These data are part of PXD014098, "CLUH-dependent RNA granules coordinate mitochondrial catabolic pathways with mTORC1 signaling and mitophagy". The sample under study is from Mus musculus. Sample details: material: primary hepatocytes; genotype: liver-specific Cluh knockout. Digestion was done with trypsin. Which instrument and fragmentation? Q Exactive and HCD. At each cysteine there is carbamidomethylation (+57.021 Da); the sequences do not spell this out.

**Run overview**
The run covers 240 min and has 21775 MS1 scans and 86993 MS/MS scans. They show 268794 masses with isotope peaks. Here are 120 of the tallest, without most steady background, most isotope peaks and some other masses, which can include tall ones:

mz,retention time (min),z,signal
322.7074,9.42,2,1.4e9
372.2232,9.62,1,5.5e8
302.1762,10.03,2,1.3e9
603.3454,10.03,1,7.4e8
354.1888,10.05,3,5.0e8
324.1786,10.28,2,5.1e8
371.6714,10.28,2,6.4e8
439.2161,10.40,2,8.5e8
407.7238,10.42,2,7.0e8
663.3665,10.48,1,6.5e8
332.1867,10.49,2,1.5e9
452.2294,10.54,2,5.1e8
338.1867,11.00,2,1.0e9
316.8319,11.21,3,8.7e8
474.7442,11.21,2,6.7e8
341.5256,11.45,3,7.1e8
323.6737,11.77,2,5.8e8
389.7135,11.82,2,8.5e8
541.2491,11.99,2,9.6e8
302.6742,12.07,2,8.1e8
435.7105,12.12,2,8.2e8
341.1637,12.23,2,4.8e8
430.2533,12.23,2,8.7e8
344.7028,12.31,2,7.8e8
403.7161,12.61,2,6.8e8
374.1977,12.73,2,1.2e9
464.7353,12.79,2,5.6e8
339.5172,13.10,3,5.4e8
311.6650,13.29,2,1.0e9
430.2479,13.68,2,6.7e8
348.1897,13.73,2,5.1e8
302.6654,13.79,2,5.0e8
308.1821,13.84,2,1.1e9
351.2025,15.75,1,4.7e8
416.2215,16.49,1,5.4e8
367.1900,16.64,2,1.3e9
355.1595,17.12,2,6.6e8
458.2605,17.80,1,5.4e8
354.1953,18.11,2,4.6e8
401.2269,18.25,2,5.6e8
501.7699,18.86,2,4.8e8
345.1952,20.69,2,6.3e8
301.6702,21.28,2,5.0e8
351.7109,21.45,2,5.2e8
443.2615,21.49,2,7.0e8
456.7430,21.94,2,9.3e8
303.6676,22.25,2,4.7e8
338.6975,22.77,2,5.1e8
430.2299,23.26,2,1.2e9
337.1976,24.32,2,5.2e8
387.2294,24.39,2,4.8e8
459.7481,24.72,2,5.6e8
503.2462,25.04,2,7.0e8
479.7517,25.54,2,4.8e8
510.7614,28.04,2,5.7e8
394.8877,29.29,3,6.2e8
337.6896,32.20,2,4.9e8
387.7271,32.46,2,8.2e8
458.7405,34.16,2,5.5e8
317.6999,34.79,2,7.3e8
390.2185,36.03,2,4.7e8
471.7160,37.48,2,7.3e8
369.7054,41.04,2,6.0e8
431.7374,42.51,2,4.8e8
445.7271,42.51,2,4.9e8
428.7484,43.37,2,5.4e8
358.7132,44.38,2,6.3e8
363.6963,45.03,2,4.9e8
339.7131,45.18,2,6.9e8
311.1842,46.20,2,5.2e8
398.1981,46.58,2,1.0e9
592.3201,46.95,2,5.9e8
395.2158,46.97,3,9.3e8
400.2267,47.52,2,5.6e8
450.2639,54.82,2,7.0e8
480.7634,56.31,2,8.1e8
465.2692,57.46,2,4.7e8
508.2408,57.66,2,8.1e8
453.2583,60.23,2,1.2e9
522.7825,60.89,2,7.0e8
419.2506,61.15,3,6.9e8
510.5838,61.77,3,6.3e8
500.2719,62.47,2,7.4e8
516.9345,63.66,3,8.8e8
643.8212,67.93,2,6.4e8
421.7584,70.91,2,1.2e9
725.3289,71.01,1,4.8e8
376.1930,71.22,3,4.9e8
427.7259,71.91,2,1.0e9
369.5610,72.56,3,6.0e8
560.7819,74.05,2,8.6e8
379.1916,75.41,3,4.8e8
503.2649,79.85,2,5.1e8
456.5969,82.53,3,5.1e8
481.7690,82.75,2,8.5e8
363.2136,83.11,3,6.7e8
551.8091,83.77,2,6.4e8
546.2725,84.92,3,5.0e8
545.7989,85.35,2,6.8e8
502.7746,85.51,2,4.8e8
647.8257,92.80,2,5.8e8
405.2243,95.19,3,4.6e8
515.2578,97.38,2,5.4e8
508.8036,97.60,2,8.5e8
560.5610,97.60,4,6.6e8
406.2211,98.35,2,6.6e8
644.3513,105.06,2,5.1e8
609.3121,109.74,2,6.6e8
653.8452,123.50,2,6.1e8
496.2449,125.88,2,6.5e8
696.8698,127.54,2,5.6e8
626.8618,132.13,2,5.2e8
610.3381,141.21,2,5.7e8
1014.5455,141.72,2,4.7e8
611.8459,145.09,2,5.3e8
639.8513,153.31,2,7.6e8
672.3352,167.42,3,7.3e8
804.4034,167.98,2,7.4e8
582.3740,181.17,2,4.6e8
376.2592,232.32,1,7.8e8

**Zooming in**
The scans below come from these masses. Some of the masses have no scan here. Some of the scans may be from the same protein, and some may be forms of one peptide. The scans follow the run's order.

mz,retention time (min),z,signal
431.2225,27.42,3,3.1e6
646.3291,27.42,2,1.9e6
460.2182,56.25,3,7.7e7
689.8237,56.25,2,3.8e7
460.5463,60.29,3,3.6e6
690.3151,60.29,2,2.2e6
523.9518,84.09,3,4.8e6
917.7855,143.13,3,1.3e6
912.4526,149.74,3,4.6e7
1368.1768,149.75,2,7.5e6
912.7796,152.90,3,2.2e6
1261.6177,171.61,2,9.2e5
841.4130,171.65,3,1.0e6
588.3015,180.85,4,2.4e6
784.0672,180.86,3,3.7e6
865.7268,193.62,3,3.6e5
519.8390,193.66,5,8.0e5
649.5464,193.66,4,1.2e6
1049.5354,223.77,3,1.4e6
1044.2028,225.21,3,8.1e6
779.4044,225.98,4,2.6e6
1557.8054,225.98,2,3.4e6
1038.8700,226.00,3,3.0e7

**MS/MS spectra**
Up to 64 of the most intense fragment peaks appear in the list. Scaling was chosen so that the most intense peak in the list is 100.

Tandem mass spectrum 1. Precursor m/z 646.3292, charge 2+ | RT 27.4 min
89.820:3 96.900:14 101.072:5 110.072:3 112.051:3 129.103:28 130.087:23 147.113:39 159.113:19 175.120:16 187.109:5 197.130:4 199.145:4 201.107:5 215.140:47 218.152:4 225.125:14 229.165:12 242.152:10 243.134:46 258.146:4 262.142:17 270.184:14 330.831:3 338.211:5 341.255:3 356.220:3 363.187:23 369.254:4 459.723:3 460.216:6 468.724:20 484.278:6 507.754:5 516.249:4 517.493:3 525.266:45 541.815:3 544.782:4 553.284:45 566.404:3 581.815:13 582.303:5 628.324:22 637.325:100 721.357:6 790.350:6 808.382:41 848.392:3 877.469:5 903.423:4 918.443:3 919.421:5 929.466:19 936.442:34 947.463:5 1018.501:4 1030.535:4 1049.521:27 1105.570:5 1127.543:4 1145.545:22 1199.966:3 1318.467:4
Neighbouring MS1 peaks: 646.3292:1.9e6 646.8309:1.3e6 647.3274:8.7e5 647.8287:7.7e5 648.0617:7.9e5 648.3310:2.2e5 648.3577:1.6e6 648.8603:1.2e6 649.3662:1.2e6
Match: ELLQSSRDTDK (confidence 99%)
Source protein: Protein mono-ADP-ribosyltransferase PARP16 (Parp16, Q7TMM8)
Fragment ions: 101.07 (imm(Q)), 129.10 (y1-18), 130.09 (y1-17), 147.11 (y1), 215.14 (a2), 225.13 (b2-18), 242.15 (LQ internal), 243.13 (b2), 262.14 (y2), 338.21 (b3-18), 356.22 (b3), 363.19 (y3), 459.72 (y8-18^2), 460.22 (y8-17^2), 468.72 (y8^2), 484.28 (b4), 525.27 (y9^2), 581.82 (y10^2), 637.33 (precursor-18^2), 721.36 (y6), 808.38 (y7), 918.44 (y8-18), 919.42 (y8-17), 929.47 (b8), 936.44 (y8), 1030.54 (b9), 1049.52 (y9), 1127.54 (b10-18), 1145.55 (b10)

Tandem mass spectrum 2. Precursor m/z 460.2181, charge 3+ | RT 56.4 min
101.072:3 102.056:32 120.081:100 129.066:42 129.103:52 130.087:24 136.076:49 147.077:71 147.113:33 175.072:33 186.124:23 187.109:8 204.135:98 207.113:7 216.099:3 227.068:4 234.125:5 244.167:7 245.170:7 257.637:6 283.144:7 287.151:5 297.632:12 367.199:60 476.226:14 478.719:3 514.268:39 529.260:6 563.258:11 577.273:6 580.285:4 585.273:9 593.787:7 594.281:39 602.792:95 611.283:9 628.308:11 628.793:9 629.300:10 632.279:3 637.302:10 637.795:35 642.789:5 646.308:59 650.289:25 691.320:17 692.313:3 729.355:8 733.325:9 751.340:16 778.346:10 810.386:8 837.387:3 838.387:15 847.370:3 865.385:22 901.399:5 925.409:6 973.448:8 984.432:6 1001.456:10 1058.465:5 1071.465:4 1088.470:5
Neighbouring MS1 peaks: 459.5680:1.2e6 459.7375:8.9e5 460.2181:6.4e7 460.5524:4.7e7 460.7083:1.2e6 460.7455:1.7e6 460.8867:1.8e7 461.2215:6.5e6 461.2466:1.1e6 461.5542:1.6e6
Match: SSFRGDTNFYGK (confidence 99%)
Source protein: Methylmalonate-semialdehyde/malonate-semialdehyde dehydrogenase [acylating], mitochondrial (Aldh6a1, Q9EQ20)
Fragment ions: 120.08 (imm(F)), 129.10 (y1-18), 130.09 (y1-17), 136.08 (imm(Y)), 147.08 (a2), 147.11 (y1), 175.07 (b2), 186.12 (y2-18), 187.11 (y2-17), 204.14 (y2), 216.10 (TN internal), 257.64 (y4^2), 367.20 (y3), 476.23 (FRGD internal), 514.27 (y4), 529.26 (y9^2), 593.79 (y10-18^2), 594.28 (y10-17^2), 602.79 (y10^2), 611.28 (y5-17), 628.31 (y5), 632.28 (b6-18), 637.30 (y11-18^2), 637.80 (y11-17^2), 646.31 (y11^2), 650.29 (b6), 729.36 (y6), 733.33 (b7-18), 751.34 (b7), 837.39 (a8), 847.37 (b8-18), 865.39 (b8), 901.40 (y8)

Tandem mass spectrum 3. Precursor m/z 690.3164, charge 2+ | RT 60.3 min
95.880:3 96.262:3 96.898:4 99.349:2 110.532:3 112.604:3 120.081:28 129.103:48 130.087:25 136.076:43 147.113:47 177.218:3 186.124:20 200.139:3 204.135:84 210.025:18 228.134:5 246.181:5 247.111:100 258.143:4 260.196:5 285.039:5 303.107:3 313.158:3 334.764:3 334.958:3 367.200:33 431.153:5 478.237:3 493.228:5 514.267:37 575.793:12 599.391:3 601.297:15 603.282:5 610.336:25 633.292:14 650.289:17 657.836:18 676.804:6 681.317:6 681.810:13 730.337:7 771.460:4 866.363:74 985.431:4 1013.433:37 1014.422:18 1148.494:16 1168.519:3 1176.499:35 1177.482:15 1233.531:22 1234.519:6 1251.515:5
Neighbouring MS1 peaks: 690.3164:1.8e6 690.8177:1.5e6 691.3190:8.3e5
Compared with scan 2, the neutral mass is about 0.99 Da heavier. Shared peaks include that scan's b6, y1, y2, y3 and y4. Shifted by that mass, divided by the ion's charge: scan 2's b8 to 866.36, y6 to 730.34, y10^2 to 603.28.
Match: SSFRGDTN[Deamidated]FYGK (confidence 99%)
Source protein: Methylmalonate-semialdehyde/malonate-semialdehyde dehydrogenase [acylating], mitochondrial (Aldh6a1, Q9EQ20)
Fragment ions: 120.08 (imm(F)), 129.10 (y1-18), 130.09 (y1-17), 136.08 (imm(Y)), 147.11 (y1), 186.12 (y2-18), 204.14 (y2), 367.20 (y3), 478.24 (b4), 514.27 (y4), 603.28 (y10^2), 650.29 (b6), 681.32 (precursor-18^2), 681.81 (precursor-17^2), 730.34 (y6), 866.36 (b8), 1013.43 (b9), 1176.50 (b10), 1233.53 (b11)

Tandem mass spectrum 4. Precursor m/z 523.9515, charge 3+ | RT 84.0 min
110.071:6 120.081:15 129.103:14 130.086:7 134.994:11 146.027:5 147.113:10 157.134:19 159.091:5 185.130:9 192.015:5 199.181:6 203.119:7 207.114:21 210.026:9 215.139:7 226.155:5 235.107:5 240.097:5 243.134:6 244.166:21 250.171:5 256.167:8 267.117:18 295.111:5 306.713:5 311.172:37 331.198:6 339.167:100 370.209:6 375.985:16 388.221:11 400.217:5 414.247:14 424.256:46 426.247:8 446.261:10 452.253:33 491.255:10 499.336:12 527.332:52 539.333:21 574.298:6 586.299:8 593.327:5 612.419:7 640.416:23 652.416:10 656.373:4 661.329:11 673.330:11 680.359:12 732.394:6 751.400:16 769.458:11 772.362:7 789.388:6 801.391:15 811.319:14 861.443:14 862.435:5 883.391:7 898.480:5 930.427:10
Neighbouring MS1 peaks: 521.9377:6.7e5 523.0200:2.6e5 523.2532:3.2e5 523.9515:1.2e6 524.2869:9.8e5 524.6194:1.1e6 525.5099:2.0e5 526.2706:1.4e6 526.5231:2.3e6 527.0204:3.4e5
Match: unassigned

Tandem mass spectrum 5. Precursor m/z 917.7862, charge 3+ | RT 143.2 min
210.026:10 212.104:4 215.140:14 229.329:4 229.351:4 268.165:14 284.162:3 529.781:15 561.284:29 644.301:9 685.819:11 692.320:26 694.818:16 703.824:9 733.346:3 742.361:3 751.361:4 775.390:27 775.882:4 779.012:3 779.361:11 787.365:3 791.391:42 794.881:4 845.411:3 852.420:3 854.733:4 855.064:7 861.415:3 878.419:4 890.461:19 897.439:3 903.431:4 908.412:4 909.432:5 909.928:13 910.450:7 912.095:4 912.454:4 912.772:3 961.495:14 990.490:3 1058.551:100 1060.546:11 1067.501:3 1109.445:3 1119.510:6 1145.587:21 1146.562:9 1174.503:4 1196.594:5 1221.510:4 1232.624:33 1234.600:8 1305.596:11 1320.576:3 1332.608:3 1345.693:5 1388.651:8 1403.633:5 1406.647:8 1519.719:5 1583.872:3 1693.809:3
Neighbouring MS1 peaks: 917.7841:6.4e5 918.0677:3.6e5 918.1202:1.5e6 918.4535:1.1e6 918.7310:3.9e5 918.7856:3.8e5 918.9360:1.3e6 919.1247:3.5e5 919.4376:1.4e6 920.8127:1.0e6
Match: TITSQW[Oxidation]KEEDATLSSPAVVMPTMGR (confidence 70%); or something else (confidence 30%)
Source protein: Methylmalonate-semialdehyde/malonate-semialdehyde dehydrogenase [acylating], mitochondrial (Aldh6a1, Q9EQ20), if the peptide is right
Fragment ions: 215.14 (b2), 268.17 (PAV internal), 529.78 (y10^2), 561.28 (y5), 644.30 (b11-18^2), 692.32 (y6), 694.82 (b12-18^2), 703.82 (b12^2), 733.35 (b6), 751.36 (b13-18^2), 791.39 (y7), 794.88 (b14-18^2), 890.46 (y8), 912.10 (precursor-17^3), 961.50 (y9), 990.49 (b8), 1058.55 (y10), 1119.51 (b9), 1145.59 (y11), 1232.62 (y12), 1305.60 (b11), 1345.69 (y13), 1388.65 (b12-18), 1406.65 (b12), 1519.72 (b13), 1693.81 (b15)

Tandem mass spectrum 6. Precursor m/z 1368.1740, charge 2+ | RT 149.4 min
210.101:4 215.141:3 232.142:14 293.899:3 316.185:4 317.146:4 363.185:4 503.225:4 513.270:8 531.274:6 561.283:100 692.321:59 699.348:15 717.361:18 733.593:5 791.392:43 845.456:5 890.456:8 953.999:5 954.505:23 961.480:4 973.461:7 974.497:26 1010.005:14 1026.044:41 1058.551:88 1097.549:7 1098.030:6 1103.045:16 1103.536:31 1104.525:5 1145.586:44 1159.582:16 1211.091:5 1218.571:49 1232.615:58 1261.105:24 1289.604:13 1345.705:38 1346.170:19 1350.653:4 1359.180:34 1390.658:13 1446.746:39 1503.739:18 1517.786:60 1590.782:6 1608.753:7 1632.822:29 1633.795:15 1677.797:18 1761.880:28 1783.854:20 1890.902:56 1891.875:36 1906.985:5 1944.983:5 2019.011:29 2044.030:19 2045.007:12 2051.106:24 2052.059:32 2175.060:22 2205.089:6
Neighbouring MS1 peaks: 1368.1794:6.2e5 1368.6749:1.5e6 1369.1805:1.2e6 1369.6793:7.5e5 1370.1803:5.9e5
Match: TITSQWKEEDATLSSPAVVMPTMGR (confidence 99%)
Source protein: Methylmalonate-semialdehyde/malonate-semialdehyde dehydrogenase [acylating], mitochondrial (Aldh6a1, Q9EQ20)
Fragment ions: 215.14 (b2), 232.14 (y2), 316.19 (b3), 317.15 (TSQ internal), 363.19 (y3), 503.23 (TSQW internal), 513.27 (b5-18), 531.27 (b5), 561.28 (y5), 692.32 (y6), 699.35 (b6-18), 717.36 (b6), 791.39 (y7), 845.46 (b7), 890.46 (y8), 974.50 (b8), 1010.01 (y19^2), 1058.55 (y10), 1103.05 (y20^2), 1103.54 (b9), 1145.59 (y11), 1218.57 (b10), 1232.62 (y12), 1261.11 (y23^2), 1289.60 (b11), 1345.71 (y13), 1359.18 (precursor-18^2), 1390.66 (b12), 1446.75 (y14), 1503.74 (b13), 1517.79 (y15), 1590.78 (b14), 1632.82 (y16), 1677.80 (b15), 1761.88 (y17), 1890.90 (y18), 1944.98 (b18), 2019.01 (y19), 2044.03 (b19), 2175.06 (b20), 2205.09 (y20)

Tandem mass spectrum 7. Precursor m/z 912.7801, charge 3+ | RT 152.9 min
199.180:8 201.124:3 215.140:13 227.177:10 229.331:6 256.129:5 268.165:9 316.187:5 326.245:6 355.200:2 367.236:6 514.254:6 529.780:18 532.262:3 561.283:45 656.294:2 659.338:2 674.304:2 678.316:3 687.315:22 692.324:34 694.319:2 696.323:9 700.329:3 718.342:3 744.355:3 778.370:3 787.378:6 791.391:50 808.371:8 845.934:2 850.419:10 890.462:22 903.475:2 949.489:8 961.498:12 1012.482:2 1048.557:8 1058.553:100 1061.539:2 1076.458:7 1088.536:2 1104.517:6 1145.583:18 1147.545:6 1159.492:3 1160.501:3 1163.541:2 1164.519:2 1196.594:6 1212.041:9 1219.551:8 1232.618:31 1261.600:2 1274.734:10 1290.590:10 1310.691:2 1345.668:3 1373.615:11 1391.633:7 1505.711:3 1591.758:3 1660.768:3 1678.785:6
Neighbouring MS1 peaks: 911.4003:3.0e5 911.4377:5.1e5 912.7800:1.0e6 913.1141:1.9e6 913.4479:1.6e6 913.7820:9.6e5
Against scan 6, the neutral mass is about 0.99 Da heavier. Shared peaks include that scan's b3, y5, y6, y7, y8, y10, y11 and y12. Moved by the same mass: scan 6's b5 to 532.26, b6 to 718.34, b9 to 1104.52, b10 to 1219.55, b11 to 1290.59.
Match: TITSQ[Deamidated]WKEEDATLSSPAVVMPTMGR (confidence 98%)
Source protein: Methylmalonate-semialdehyde/malonate-semialdehyde dehydrogenase [acylating], mitochondrial (Aldh6a1, Q9EQ20)
Fragment ions: 201.12 (LS internal), 215.14 (b2), 256.13 (SPA internal), 268.17 (PAV internal), 316.19 (b3), 355.20 (SPAV internal), 367.24 (PAVV internal), 514.25 (b5-18), 529.78 (y10^2), 532.26 (b5), 561.28 (y5), 687.32 (b12-18^2), 692.32 (y6), 696.32 (b12^2), 700.33 (b6-18), 718.34 (b6), 744.36 (b13-17^2), 787.38 (b14-18^2), 791.39 (y7), 890.46 (y8), 961.50 (y9), 1058.55 (y10), 1088.54 (b20^2), 1104.52 (b9), 1145.58 (y11), 1219.55 (b10), 1232.62 (y12), 1261.60 (y23^2), 1290.59 (b11), 1373.62 (b12-18), 1391.63 (b12), 1591.76 (b14), 1660.77 (b15-18), 1678.79 (b15)

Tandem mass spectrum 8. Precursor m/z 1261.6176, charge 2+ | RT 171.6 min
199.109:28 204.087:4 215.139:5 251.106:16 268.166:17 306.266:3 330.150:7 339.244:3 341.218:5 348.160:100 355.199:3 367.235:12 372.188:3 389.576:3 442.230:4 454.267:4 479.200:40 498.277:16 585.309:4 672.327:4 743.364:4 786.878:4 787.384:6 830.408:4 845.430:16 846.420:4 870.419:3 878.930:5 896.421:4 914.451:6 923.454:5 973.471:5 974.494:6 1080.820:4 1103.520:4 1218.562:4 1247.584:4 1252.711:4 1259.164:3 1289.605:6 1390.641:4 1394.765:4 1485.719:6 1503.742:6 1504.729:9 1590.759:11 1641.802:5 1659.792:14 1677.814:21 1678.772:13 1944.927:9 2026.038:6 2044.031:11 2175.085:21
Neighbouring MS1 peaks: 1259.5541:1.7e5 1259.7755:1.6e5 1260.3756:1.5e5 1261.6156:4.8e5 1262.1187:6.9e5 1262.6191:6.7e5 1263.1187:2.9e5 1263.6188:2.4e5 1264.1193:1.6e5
Relative to scan 6, the neutral mass is about 213.11 Da lighter. Recurring here: that scan's b10, b11, b12, b13, b14, b15, b19 and b20. Shifted by that mass: that scan's y6 to 479.20 (y4 here), y10 to 845.43 (y8 here).
Match: TITSQWKEEDATLSSPAVVMPTM (confidence 99%)
Source protein: Methylmalonate-semialdehyde/malonate-semialdehyde dehydrogenase [acylating], mitochondrial (Aldh6a1, Q9EQ20)
Fragment ions: 199.11 (PT internal), 215.14 (b2), 251.11 (y2), 268.17 (PAV internal), 330.15 (y3-18), 348.16 (y3), 355.20 (SPAV internal), 367.24 (PAVV internal), 479.20 (y4), 498.28 (PAVVM internal), 743.36 (b13-18^2), 786.88 (b14-18^2), 787.38 (b14-17^2), 830.41 (b15-18^2), 845.43 (y8), 878.93 (b16-18^2), 914.45 (y9-18), 923.45 (b17^2), 974.49 (b8), 1103.52 (b9), 1218.56 (b10), 1289.61 (b11), 1390.64 (b12), 1485.72 (b13-18), 1503.74 (b13), 1590.76 (b14), 1659.79 (b15-18), 1677.81 (b15), 1944.93 (b18), 2026.04 (b19-18), 2044.03 (b19), 2175.09 (b20)

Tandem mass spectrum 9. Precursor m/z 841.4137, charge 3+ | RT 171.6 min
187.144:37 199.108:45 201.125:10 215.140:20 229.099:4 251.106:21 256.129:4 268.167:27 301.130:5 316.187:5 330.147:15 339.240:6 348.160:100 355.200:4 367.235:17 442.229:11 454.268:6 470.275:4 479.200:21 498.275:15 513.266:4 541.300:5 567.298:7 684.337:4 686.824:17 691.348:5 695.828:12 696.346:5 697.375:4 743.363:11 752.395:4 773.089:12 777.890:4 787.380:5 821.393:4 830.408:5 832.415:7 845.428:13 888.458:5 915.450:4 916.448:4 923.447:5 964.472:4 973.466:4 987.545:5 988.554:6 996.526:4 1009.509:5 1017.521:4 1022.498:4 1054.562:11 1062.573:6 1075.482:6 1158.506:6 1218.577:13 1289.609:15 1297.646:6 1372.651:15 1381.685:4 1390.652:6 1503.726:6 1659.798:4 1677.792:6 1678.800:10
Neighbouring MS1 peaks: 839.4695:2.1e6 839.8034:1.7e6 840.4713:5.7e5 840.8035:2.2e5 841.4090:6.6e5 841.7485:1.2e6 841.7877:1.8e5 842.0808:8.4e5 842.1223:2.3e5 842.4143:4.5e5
The same neutral mass as scan 8, in a different charge state and at about the same time. Shared peaks include that scan's b12, b13, b15, b17^2, y2, y3, y4 and y8.
Match: TITSQWKEEDATLSSPAVVMPTM (confidence 99%)
Source protein: Methylmalonate-semialdehyde/malonate-semialdehyde dehydrogenase [acylating], mitochondrial (Aldh6a1, Q9EQ20)
Fragment ions: 187.14 (a2), 199.11 (PT internal), 201.13 (LS internal), 215.14 (b2), 229.10 (MP internal), 251.11 (y2), 256.13 (SPA internal), 268.17 (PAV internal), 316.19 (b3), 330.15 (y3-18), 348.16 (y3), 355.20 (SPAV internal), 367.24 (PAVV internal), 479.20 (y4), 498.28 (PAVVM internal), 513.27 (b5-18), 686.82 (b12-18^2), 695.83 (b12^2), 743.36 (b13-18^2), 787.38 (b14-17^2), 845.43 (y8), 923.45 (b17^2), 964.47 (b18-17^2), 1218.58 (b10), 1289.61 (b11), 1372.65 (b12-18), 1390.65 (b12), 1503.73 (b13), 1659.80 (b15-18), 1677.79 (b15), 1678.80 (b15 iso1)

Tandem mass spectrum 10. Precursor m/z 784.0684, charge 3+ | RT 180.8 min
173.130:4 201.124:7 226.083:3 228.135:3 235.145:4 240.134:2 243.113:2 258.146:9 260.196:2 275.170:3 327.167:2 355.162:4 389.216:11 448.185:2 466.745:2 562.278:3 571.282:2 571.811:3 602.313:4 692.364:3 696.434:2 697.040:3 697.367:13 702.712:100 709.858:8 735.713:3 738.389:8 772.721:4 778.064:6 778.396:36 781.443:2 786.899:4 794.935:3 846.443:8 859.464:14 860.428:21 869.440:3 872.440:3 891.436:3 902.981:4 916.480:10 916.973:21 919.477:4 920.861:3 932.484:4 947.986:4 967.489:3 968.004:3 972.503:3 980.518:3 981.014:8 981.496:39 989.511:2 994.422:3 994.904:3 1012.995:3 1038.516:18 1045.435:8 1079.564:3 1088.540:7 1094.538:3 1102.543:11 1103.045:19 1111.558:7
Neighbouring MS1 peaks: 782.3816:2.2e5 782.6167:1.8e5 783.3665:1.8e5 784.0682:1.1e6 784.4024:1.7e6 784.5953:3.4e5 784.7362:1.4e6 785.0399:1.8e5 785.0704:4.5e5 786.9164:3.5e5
Match: EDLRVLMEREFPGFLENQK (confidence 99%)
Source protein: Protein S100-A10 (S100a10, P08207)
Fragment ions: 258.15 (y2-17), 275.17 (y2), 389.22 (y3), 466.75 (y8^2), 571.81 (b9^2), 702.71 (y17^3), 709.86 (b11^2), 778.06 (precursor-18^3), 778.40 (y6), 786.90 (b13^2), 860.43 (b14^2), 869.44 (y14^2), 916.97 (b15^2), 932.48 (y8), 972.50 (b16-18^2), 981.50 (b16^2), 1038.52 (b17^2), 1079.56 (y9), 1102.54 (b18^2), 1103.05 (b18^2 iso1)

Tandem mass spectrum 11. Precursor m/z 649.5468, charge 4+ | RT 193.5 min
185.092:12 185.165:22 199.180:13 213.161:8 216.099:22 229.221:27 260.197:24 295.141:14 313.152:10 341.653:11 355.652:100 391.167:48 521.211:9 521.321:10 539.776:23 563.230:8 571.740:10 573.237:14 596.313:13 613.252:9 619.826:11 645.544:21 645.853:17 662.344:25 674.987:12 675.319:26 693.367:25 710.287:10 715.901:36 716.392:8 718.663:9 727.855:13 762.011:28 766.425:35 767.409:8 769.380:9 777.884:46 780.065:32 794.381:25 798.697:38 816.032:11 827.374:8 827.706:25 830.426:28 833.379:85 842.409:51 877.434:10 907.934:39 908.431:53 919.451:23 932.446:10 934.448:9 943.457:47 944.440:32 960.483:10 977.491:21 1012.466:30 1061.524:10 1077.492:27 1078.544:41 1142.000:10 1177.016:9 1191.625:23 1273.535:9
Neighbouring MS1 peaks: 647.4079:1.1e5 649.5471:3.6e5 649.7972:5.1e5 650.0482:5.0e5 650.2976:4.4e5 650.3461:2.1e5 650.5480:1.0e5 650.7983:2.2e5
Match: PSQMEHAMETMMLTFHRFAGDK (confidence 99%)
Source protein: Protein S100-A10 (S100a10, P08207)
Fragment ions: 185.09 (b2), 216.10 (SQ internal), 295.14 (b3-18), 313.15 (b3), 355.65 (b6^2), 391.17 (b7^2), 521.21 (b9^2), 539.78 (y9^2), 563.23 (b10-17^2), 571.74 (b10^2), 573.24 (b5), 596.31 (y10^2), 674.99 (y17^3), 675.32 (y17^3 iso1), 693.37 (y6), 710.29 (b6), 769.38 (y13-17^2), 777.88 (y13^2), 830.43 (y7), 833.38 (y21^3), 842.41 (y14^2), 907.93 (y15^2), 908.43 (y15^2 iso1), 934.45 (y16-18^2), 943.46 (y16^2), 960.48 (y8-17), 977.49 (y8), 1061.52 (y9-17), 1078.54 (y9), 1142.00 (y19^2), 1191.63 (y10)

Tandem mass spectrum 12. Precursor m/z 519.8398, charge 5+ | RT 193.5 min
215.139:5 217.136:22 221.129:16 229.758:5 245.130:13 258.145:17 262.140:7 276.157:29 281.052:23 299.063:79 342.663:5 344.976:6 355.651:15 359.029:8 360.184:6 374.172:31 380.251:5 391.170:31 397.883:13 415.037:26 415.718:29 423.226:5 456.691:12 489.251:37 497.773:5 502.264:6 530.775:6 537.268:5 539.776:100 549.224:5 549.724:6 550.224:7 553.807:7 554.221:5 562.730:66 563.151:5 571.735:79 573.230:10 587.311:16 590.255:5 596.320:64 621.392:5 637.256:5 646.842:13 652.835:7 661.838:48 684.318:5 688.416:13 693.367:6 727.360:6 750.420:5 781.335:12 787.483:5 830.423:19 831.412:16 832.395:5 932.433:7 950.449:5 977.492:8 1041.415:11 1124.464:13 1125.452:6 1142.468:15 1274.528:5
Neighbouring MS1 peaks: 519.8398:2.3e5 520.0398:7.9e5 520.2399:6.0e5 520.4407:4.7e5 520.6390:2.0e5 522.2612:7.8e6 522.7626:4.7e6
Same neutral mass as scan 11, in a different charge state and at about the same time. Recurring here: scan 11's b6^2, b7^2, b10^2, y6, y7, y8, y9^2 and y10^2.
Match: PSQMEHAMETMMLTFHRFAGDK (confidence 99%)
Source protein: Protein S100-A10 (S100a10, P08207)
Fragment ions: 215.14 (LT internal), 217.14 (ML-28 internal), 245.13 (ML internal), 262.14 (y2), 355.65 (b6^2), 360.18 (y9^3), 391.17 (b7^2), 397.88 (y10^3), 415.72 (y7^2), 456.69 (b8^2), 489.25 (y8^2), 530.78 (y9-18^2), 537.27 (y5), 539.78 (y9^2), 562.73 (b10-18^2), 571.74 (b10^2), 573.23 (b5), 587.31 (y10-18^2), 596.32 (y10^2), 637.26 (b11^2), 652.84 (y11-18^2), 661.84 (y11^2), 693.37 (y6), 727.36 (y12^2), 781.34 (b7), 830.42 (y7), 977.49 (y8), 1041.42 (b9), 1124.46 (b10-18), 1125.45 (b10-17), 1142.47 (b10)

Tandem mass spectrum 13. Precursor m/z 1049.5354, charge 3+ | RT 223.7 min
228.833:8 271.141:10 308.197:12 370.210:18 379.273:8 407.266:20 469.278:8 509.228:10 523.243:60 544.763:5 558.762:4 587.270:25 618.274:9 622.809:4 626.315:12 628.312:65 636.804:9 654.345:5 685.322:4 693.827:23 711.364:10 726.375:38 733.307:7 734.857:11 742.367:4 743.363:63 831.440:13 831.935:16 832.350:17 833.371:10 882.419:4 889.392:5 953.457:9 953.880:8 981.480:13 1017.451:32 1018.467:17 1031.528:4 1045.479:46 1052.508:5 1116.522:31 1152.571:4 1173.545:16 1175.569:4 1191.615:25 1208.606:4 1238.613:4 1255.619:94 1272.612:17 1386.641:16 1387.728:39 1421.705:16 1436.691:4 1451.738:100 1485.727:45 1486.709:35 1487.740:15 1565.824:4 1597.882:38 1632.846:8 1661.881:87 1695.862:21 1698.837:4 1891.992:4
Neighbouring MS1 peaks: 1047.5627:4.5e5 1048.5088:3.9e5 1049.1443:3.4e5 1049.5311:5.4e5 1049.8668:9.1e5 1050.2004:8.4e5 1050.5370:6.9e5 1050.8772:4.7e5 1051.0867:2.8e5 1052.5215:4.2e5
Match: YAHM[Oxidation]VDVGQVGVNVPIPVPLPM[Oxidation]FSFTGSR (confidence 99%)
Source protein: Methylmalonate-semialdehyde/malonate-semialdehyde dehydrogenase [acylating], mitochondrial (Aldh6a1, Q9EQ20)
Fragment ions: 271.14 (GVN internal), 308.20 (PIP internal), 370.21 (VGVN internal), 407.27 (VPIP internal), 509.23 (b9^2), 523.24 (y9^2), 558.76 (b10^2), 587.27 (b11^2), 618.27 (b5), 628.31 (y11^2), 636.80 (b12^2), 685.32 (b13-17^2), 693.83 (b13^2), 726.38 (y13^2), 733.31 (b6), 734.86 (b14-17^2), 743.36 (b14^2), 831.44 (y15^2), 831.94 (y15^2 iso1), 889.39 (b8), 953.46 (b9-64), 981.48 (y9-64), 1017.45 (b9), 1045.48 (y9), 1116.52 (b10), 1173.55 (b11), 1191.62 (y11-64), 1208.61 (b12-64), 1238.61 (b23-17^2), 1255.62 (y11), 1272.61 (b12), 1386.64 (b13), 1451.74 (y13), 1485.73 (b14), 1597.88 (y15-64), 1661.88 (y15), 1695.86 (b16), 1891.99 (b18)

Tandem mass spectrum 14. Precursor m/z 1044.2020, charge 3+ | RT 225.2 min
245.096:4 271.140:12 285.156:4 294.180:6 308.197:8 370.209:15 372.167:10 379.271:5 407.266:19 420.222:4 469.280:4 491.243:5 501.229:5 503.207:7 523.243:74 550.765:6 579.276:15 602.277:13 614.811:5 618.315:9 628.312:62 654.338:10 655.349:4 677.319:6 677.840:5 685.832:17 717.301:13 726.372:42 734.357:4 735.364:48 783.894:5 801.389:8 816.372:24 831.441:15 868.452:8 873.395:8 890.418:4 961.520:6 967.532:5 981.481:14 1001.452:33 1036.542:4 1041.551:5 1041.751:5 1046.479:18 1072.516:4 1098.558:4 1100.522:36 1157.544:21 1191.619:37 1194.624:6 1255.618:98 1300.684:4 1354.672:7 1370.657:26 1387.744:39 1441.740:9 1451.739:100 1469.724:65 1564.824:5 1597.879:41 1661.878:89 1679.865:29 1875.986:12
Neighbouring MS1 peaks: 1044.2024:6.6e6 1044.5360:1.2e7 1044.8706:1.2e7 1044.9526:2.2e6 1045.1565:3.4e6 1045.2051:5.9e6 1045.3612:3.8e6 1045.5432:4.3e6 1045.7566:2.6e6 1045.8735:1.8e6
Compared with scan 13, this peptide measures about 16.00 Da lighter. The peaks in common include that scan's y9^2, y11, y11^2, y13, y13^2, y15 and y15^2. Shifted by that mass, divided by the ion's charge: scan 13's b5 to 602.28, b6 to 717.30, b8 to 873.40, b9 to 1001.45, b9^2 to 501.23.
Match: YAHMVDVGQVGVNVPIPVPLPM[Oxidation]FSFTGSR (confidence 99%)
Source protein: Methylmalonate-semialdehyde/malonate-semialdehyde dehydrogenase [acylating], mitochondrial (Aldh6a1, Q9EQ20)
Fragment ions: 245.10 (PM[Oxidation] internal), 271.14 (GVN internal), 285.16 (VGQ internal), 294.18 (PVP internal), 308.20 (PIP internal), 370.21 (VGVN internal), 372.17 (b3), 407.27 (VPIP internal), 420.22 (y4), 491.24 (y9-64^2), 501.23 (b9^2), 503.21 (b4), 523.24 (y9^2), 550.77 (b10^2), 579.28 (b11^2), 602.28 (b5), 628.31 (y11^2), 677.32 (b13-17^2), 677.84 (y12^2), 685.83 (b13^2), 717.30 (b6), 726.37 (y13^2), 735.36 (b14^2), 783.89 (b15^2), 801.39 (y7), 816.37 (b7), 831.44 (y15^2), 873.40 (b8), 981.48 (y9-64), 1001.45 (b9), 1100.52 (b10), 1157.54 (b11), 1191.62 (y11-64), 1255.62 (y11), 1370.66 (b13), 1387.74 (y13-64), 1451.74 (y13), 1469.72 (b14), 1564.82 (y14), 1597.88 (y15-64), 1661.88 (y15), 1679.87 (b16), 1875.99 (b18)

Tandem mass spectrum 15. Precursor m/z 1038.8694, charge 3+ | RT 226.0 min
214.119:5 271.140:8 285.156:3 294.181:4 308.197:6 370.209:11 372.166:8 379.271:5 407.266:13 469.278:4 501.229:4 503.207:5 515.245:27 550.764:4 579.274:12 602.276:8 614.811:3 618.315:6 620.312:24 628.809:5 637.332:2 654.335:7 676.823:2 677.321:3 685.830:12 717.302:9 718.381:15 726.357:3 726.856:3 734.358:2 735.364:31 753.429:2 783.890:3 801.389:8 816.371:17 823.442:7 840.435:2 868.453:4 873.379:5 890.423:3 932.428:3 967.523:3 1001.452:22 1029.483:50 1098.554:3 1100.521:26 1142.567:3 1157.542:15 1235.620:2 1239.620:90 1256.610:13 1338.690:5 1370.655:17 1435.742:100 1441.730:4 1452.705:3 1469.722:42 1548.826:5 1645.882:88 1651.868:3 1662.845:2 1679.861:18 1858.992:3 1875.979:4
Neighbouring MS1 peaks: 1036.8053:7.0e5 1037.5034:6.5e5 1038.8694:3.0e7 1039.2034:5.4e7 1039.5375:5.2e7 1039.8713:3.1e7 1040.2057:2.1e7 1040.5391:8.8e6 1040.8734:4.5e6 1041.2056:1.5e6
Relative to scan 14, the neutral mass is about 16.00 Da lighter. Shared peaks include that scan's b13, b13^2, b14, b14^2, b15^2, b16, b18 and y7. Shifted by that mass, divided by the ion's charge: that scan's y9^2 to 515.25, y11 to 1239.62, y11^2 to 620.31, y13 to 1435.74, y13^2 to 718.38.
Match: YAHMVDVGQVGVNVPIPVPLPMFSFTGSR (confidence 99%)
Source protein: Methylmalonate-semialdehyde/malonate-semialdehyde dehydrogenase [acylating], mitochondrial (Aldh6a1, Q9EQ20)
Fragment ions: 214.12 (VN internal), 271.14 (GVN internal), 285.16 (VGQ internal), 294.18 (PVP internal), 308.20 (PIP internal), 370.21 (VGVN internal), 372.17 (b3), 407.27 (VPIP internal), 501.23 (b9^2), 503.21 (b4), 515.25 (y9^2), 550.76 (b10^2), 579.27 (b11^2), 602.28 (b5), 620.31 (y11^2), 628.81 (b12^2), 676.82 (b13-18^2), 677.32 (b13-17^2), 685.83 (b13^2), 717.30 (b6), 718.38 (y13^2), 726.36 (b14-18^2), 726.86 (b14-17^2), 735.36 (b14^2), 783.89 (b15^2), 801.39 (y7), 816.37 (b7), 823.44 (y15^2), 840.44 (b16^2), 932.43 (y8), 1001.45 (b9), 1029.48 (y9), 1100.52 (b10), 1142.57 (y10), 1157.54 (b11), 1239.62 (y11), 1256.61 (b12), 1338.69 (y12), 1370.66 (b13), 1435.74 (y13), 1441.73 (a14), 1452.71 (b14-17), 1469.72 (b14), 1548.83 (y14), 1645.88 (y15), 1651.87 (a16), 1662.85 (b16-17), 1679.86 (b16), 1858.99 (y17), 1875.98 (b18)

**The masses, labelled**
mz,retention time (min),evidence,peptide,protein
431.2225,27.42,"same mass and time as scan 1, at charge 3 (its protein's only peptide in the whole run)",ELLQSSRDTDK,Parp16 (rests on one peptide)
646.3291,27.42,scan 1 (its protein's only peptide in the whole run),ELLQSSRDTDK,Parp16 (rests on one peptide)
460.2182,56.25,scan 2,SSFRGDTNFYGK,Aldh6a1
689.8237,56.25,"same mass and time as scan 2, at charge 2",SSFRGDTNFYGK,Aldh6a1
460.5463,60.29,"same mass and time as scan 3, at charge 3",SSFRGDTN[Deamidated]FYGK,Aldh6a1
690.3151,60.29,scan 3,SSFRGDTN[Deamidated]FYGK,Aldh6a1
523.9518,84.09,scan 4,no label,-
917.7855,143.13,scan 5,TITSQW[Oxidation]KEEDATLSSPAVVMPTMGR (uncertain),"Aldh6a1, if the peptide is right"
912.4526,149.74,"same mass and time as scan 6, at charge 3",TITSQWKEEDATLSSPAVVMPTMGR,Aldh6a1
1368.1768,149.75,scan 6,TITSQWKEEDATLSSPAVVMPTMGR,Aldh6a1
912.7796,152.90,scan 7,TITSQ[Deamidated]WKEEDATLSSPAVVMPTMGR,Aldh6a1
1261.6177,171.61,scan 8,TITSQWKEEDATLSSPAVVMPTM,Aldh6a1
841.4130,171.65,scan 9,TITSQWKEEDATLSSPAVVMPTM,Aldh6a1
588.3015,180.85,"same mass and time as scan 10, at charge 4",EDLRVLMEREFPGFLENQK,S100a10
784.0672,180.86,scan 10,EDLRVLMEREFPGFLENQK,S100a10
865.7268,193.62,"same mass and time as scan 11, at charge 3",PSQMEHAMETMMLTFHRFAGDK,S100a10
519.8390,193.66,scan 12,PSQMEHAMETMMLTFHRFAGDK,S100a10
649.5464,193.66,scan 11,PSQMEHAMETMMLTFHRFAGDK,S100a10
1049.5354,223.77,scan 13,YAHM[Oxidation]VDVGQVGVNVPIPVPLPM[Oxidation]FSFTGSR,Aldh6a1
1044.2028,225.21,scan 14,YAHMVDVGQVGVNVPIPVPLPM[Oxidation]FSFTGSR,Aldh6a1
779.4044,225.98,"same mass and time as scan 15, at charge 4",YAHMVDVGQVGVNVPIPVPLPMFSFTGSR,Aldh6a1
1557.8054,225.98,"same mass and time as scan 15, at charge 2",YAHMVDVGQVGVNVPIPVPLPMFSFTGSR,Aldh6a1
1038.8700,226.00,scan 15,YAHMVDVGQVGVNVPIPVPLPMFSFTGSR,Aldh6a1

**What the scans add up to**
- Scans 2, 3, 6, 7, 8, 9, 13, 14 and 15: 4 peptides of Methylmalonate-semialdehyde/malonate-semialdehyde dehydrogenase [acylating], mitochondrial (Aldh6a1, Q9EQ20). These scans cover residues 460-500 and 511-535 of its 535 residues. Scan 5 may belong here too.
- Scans 10, 11 and 12: 2 peptides of Protein S100-A10 (S100a10, P08207). These scans cover residues 2-23 and 29-47 of its 97 residues.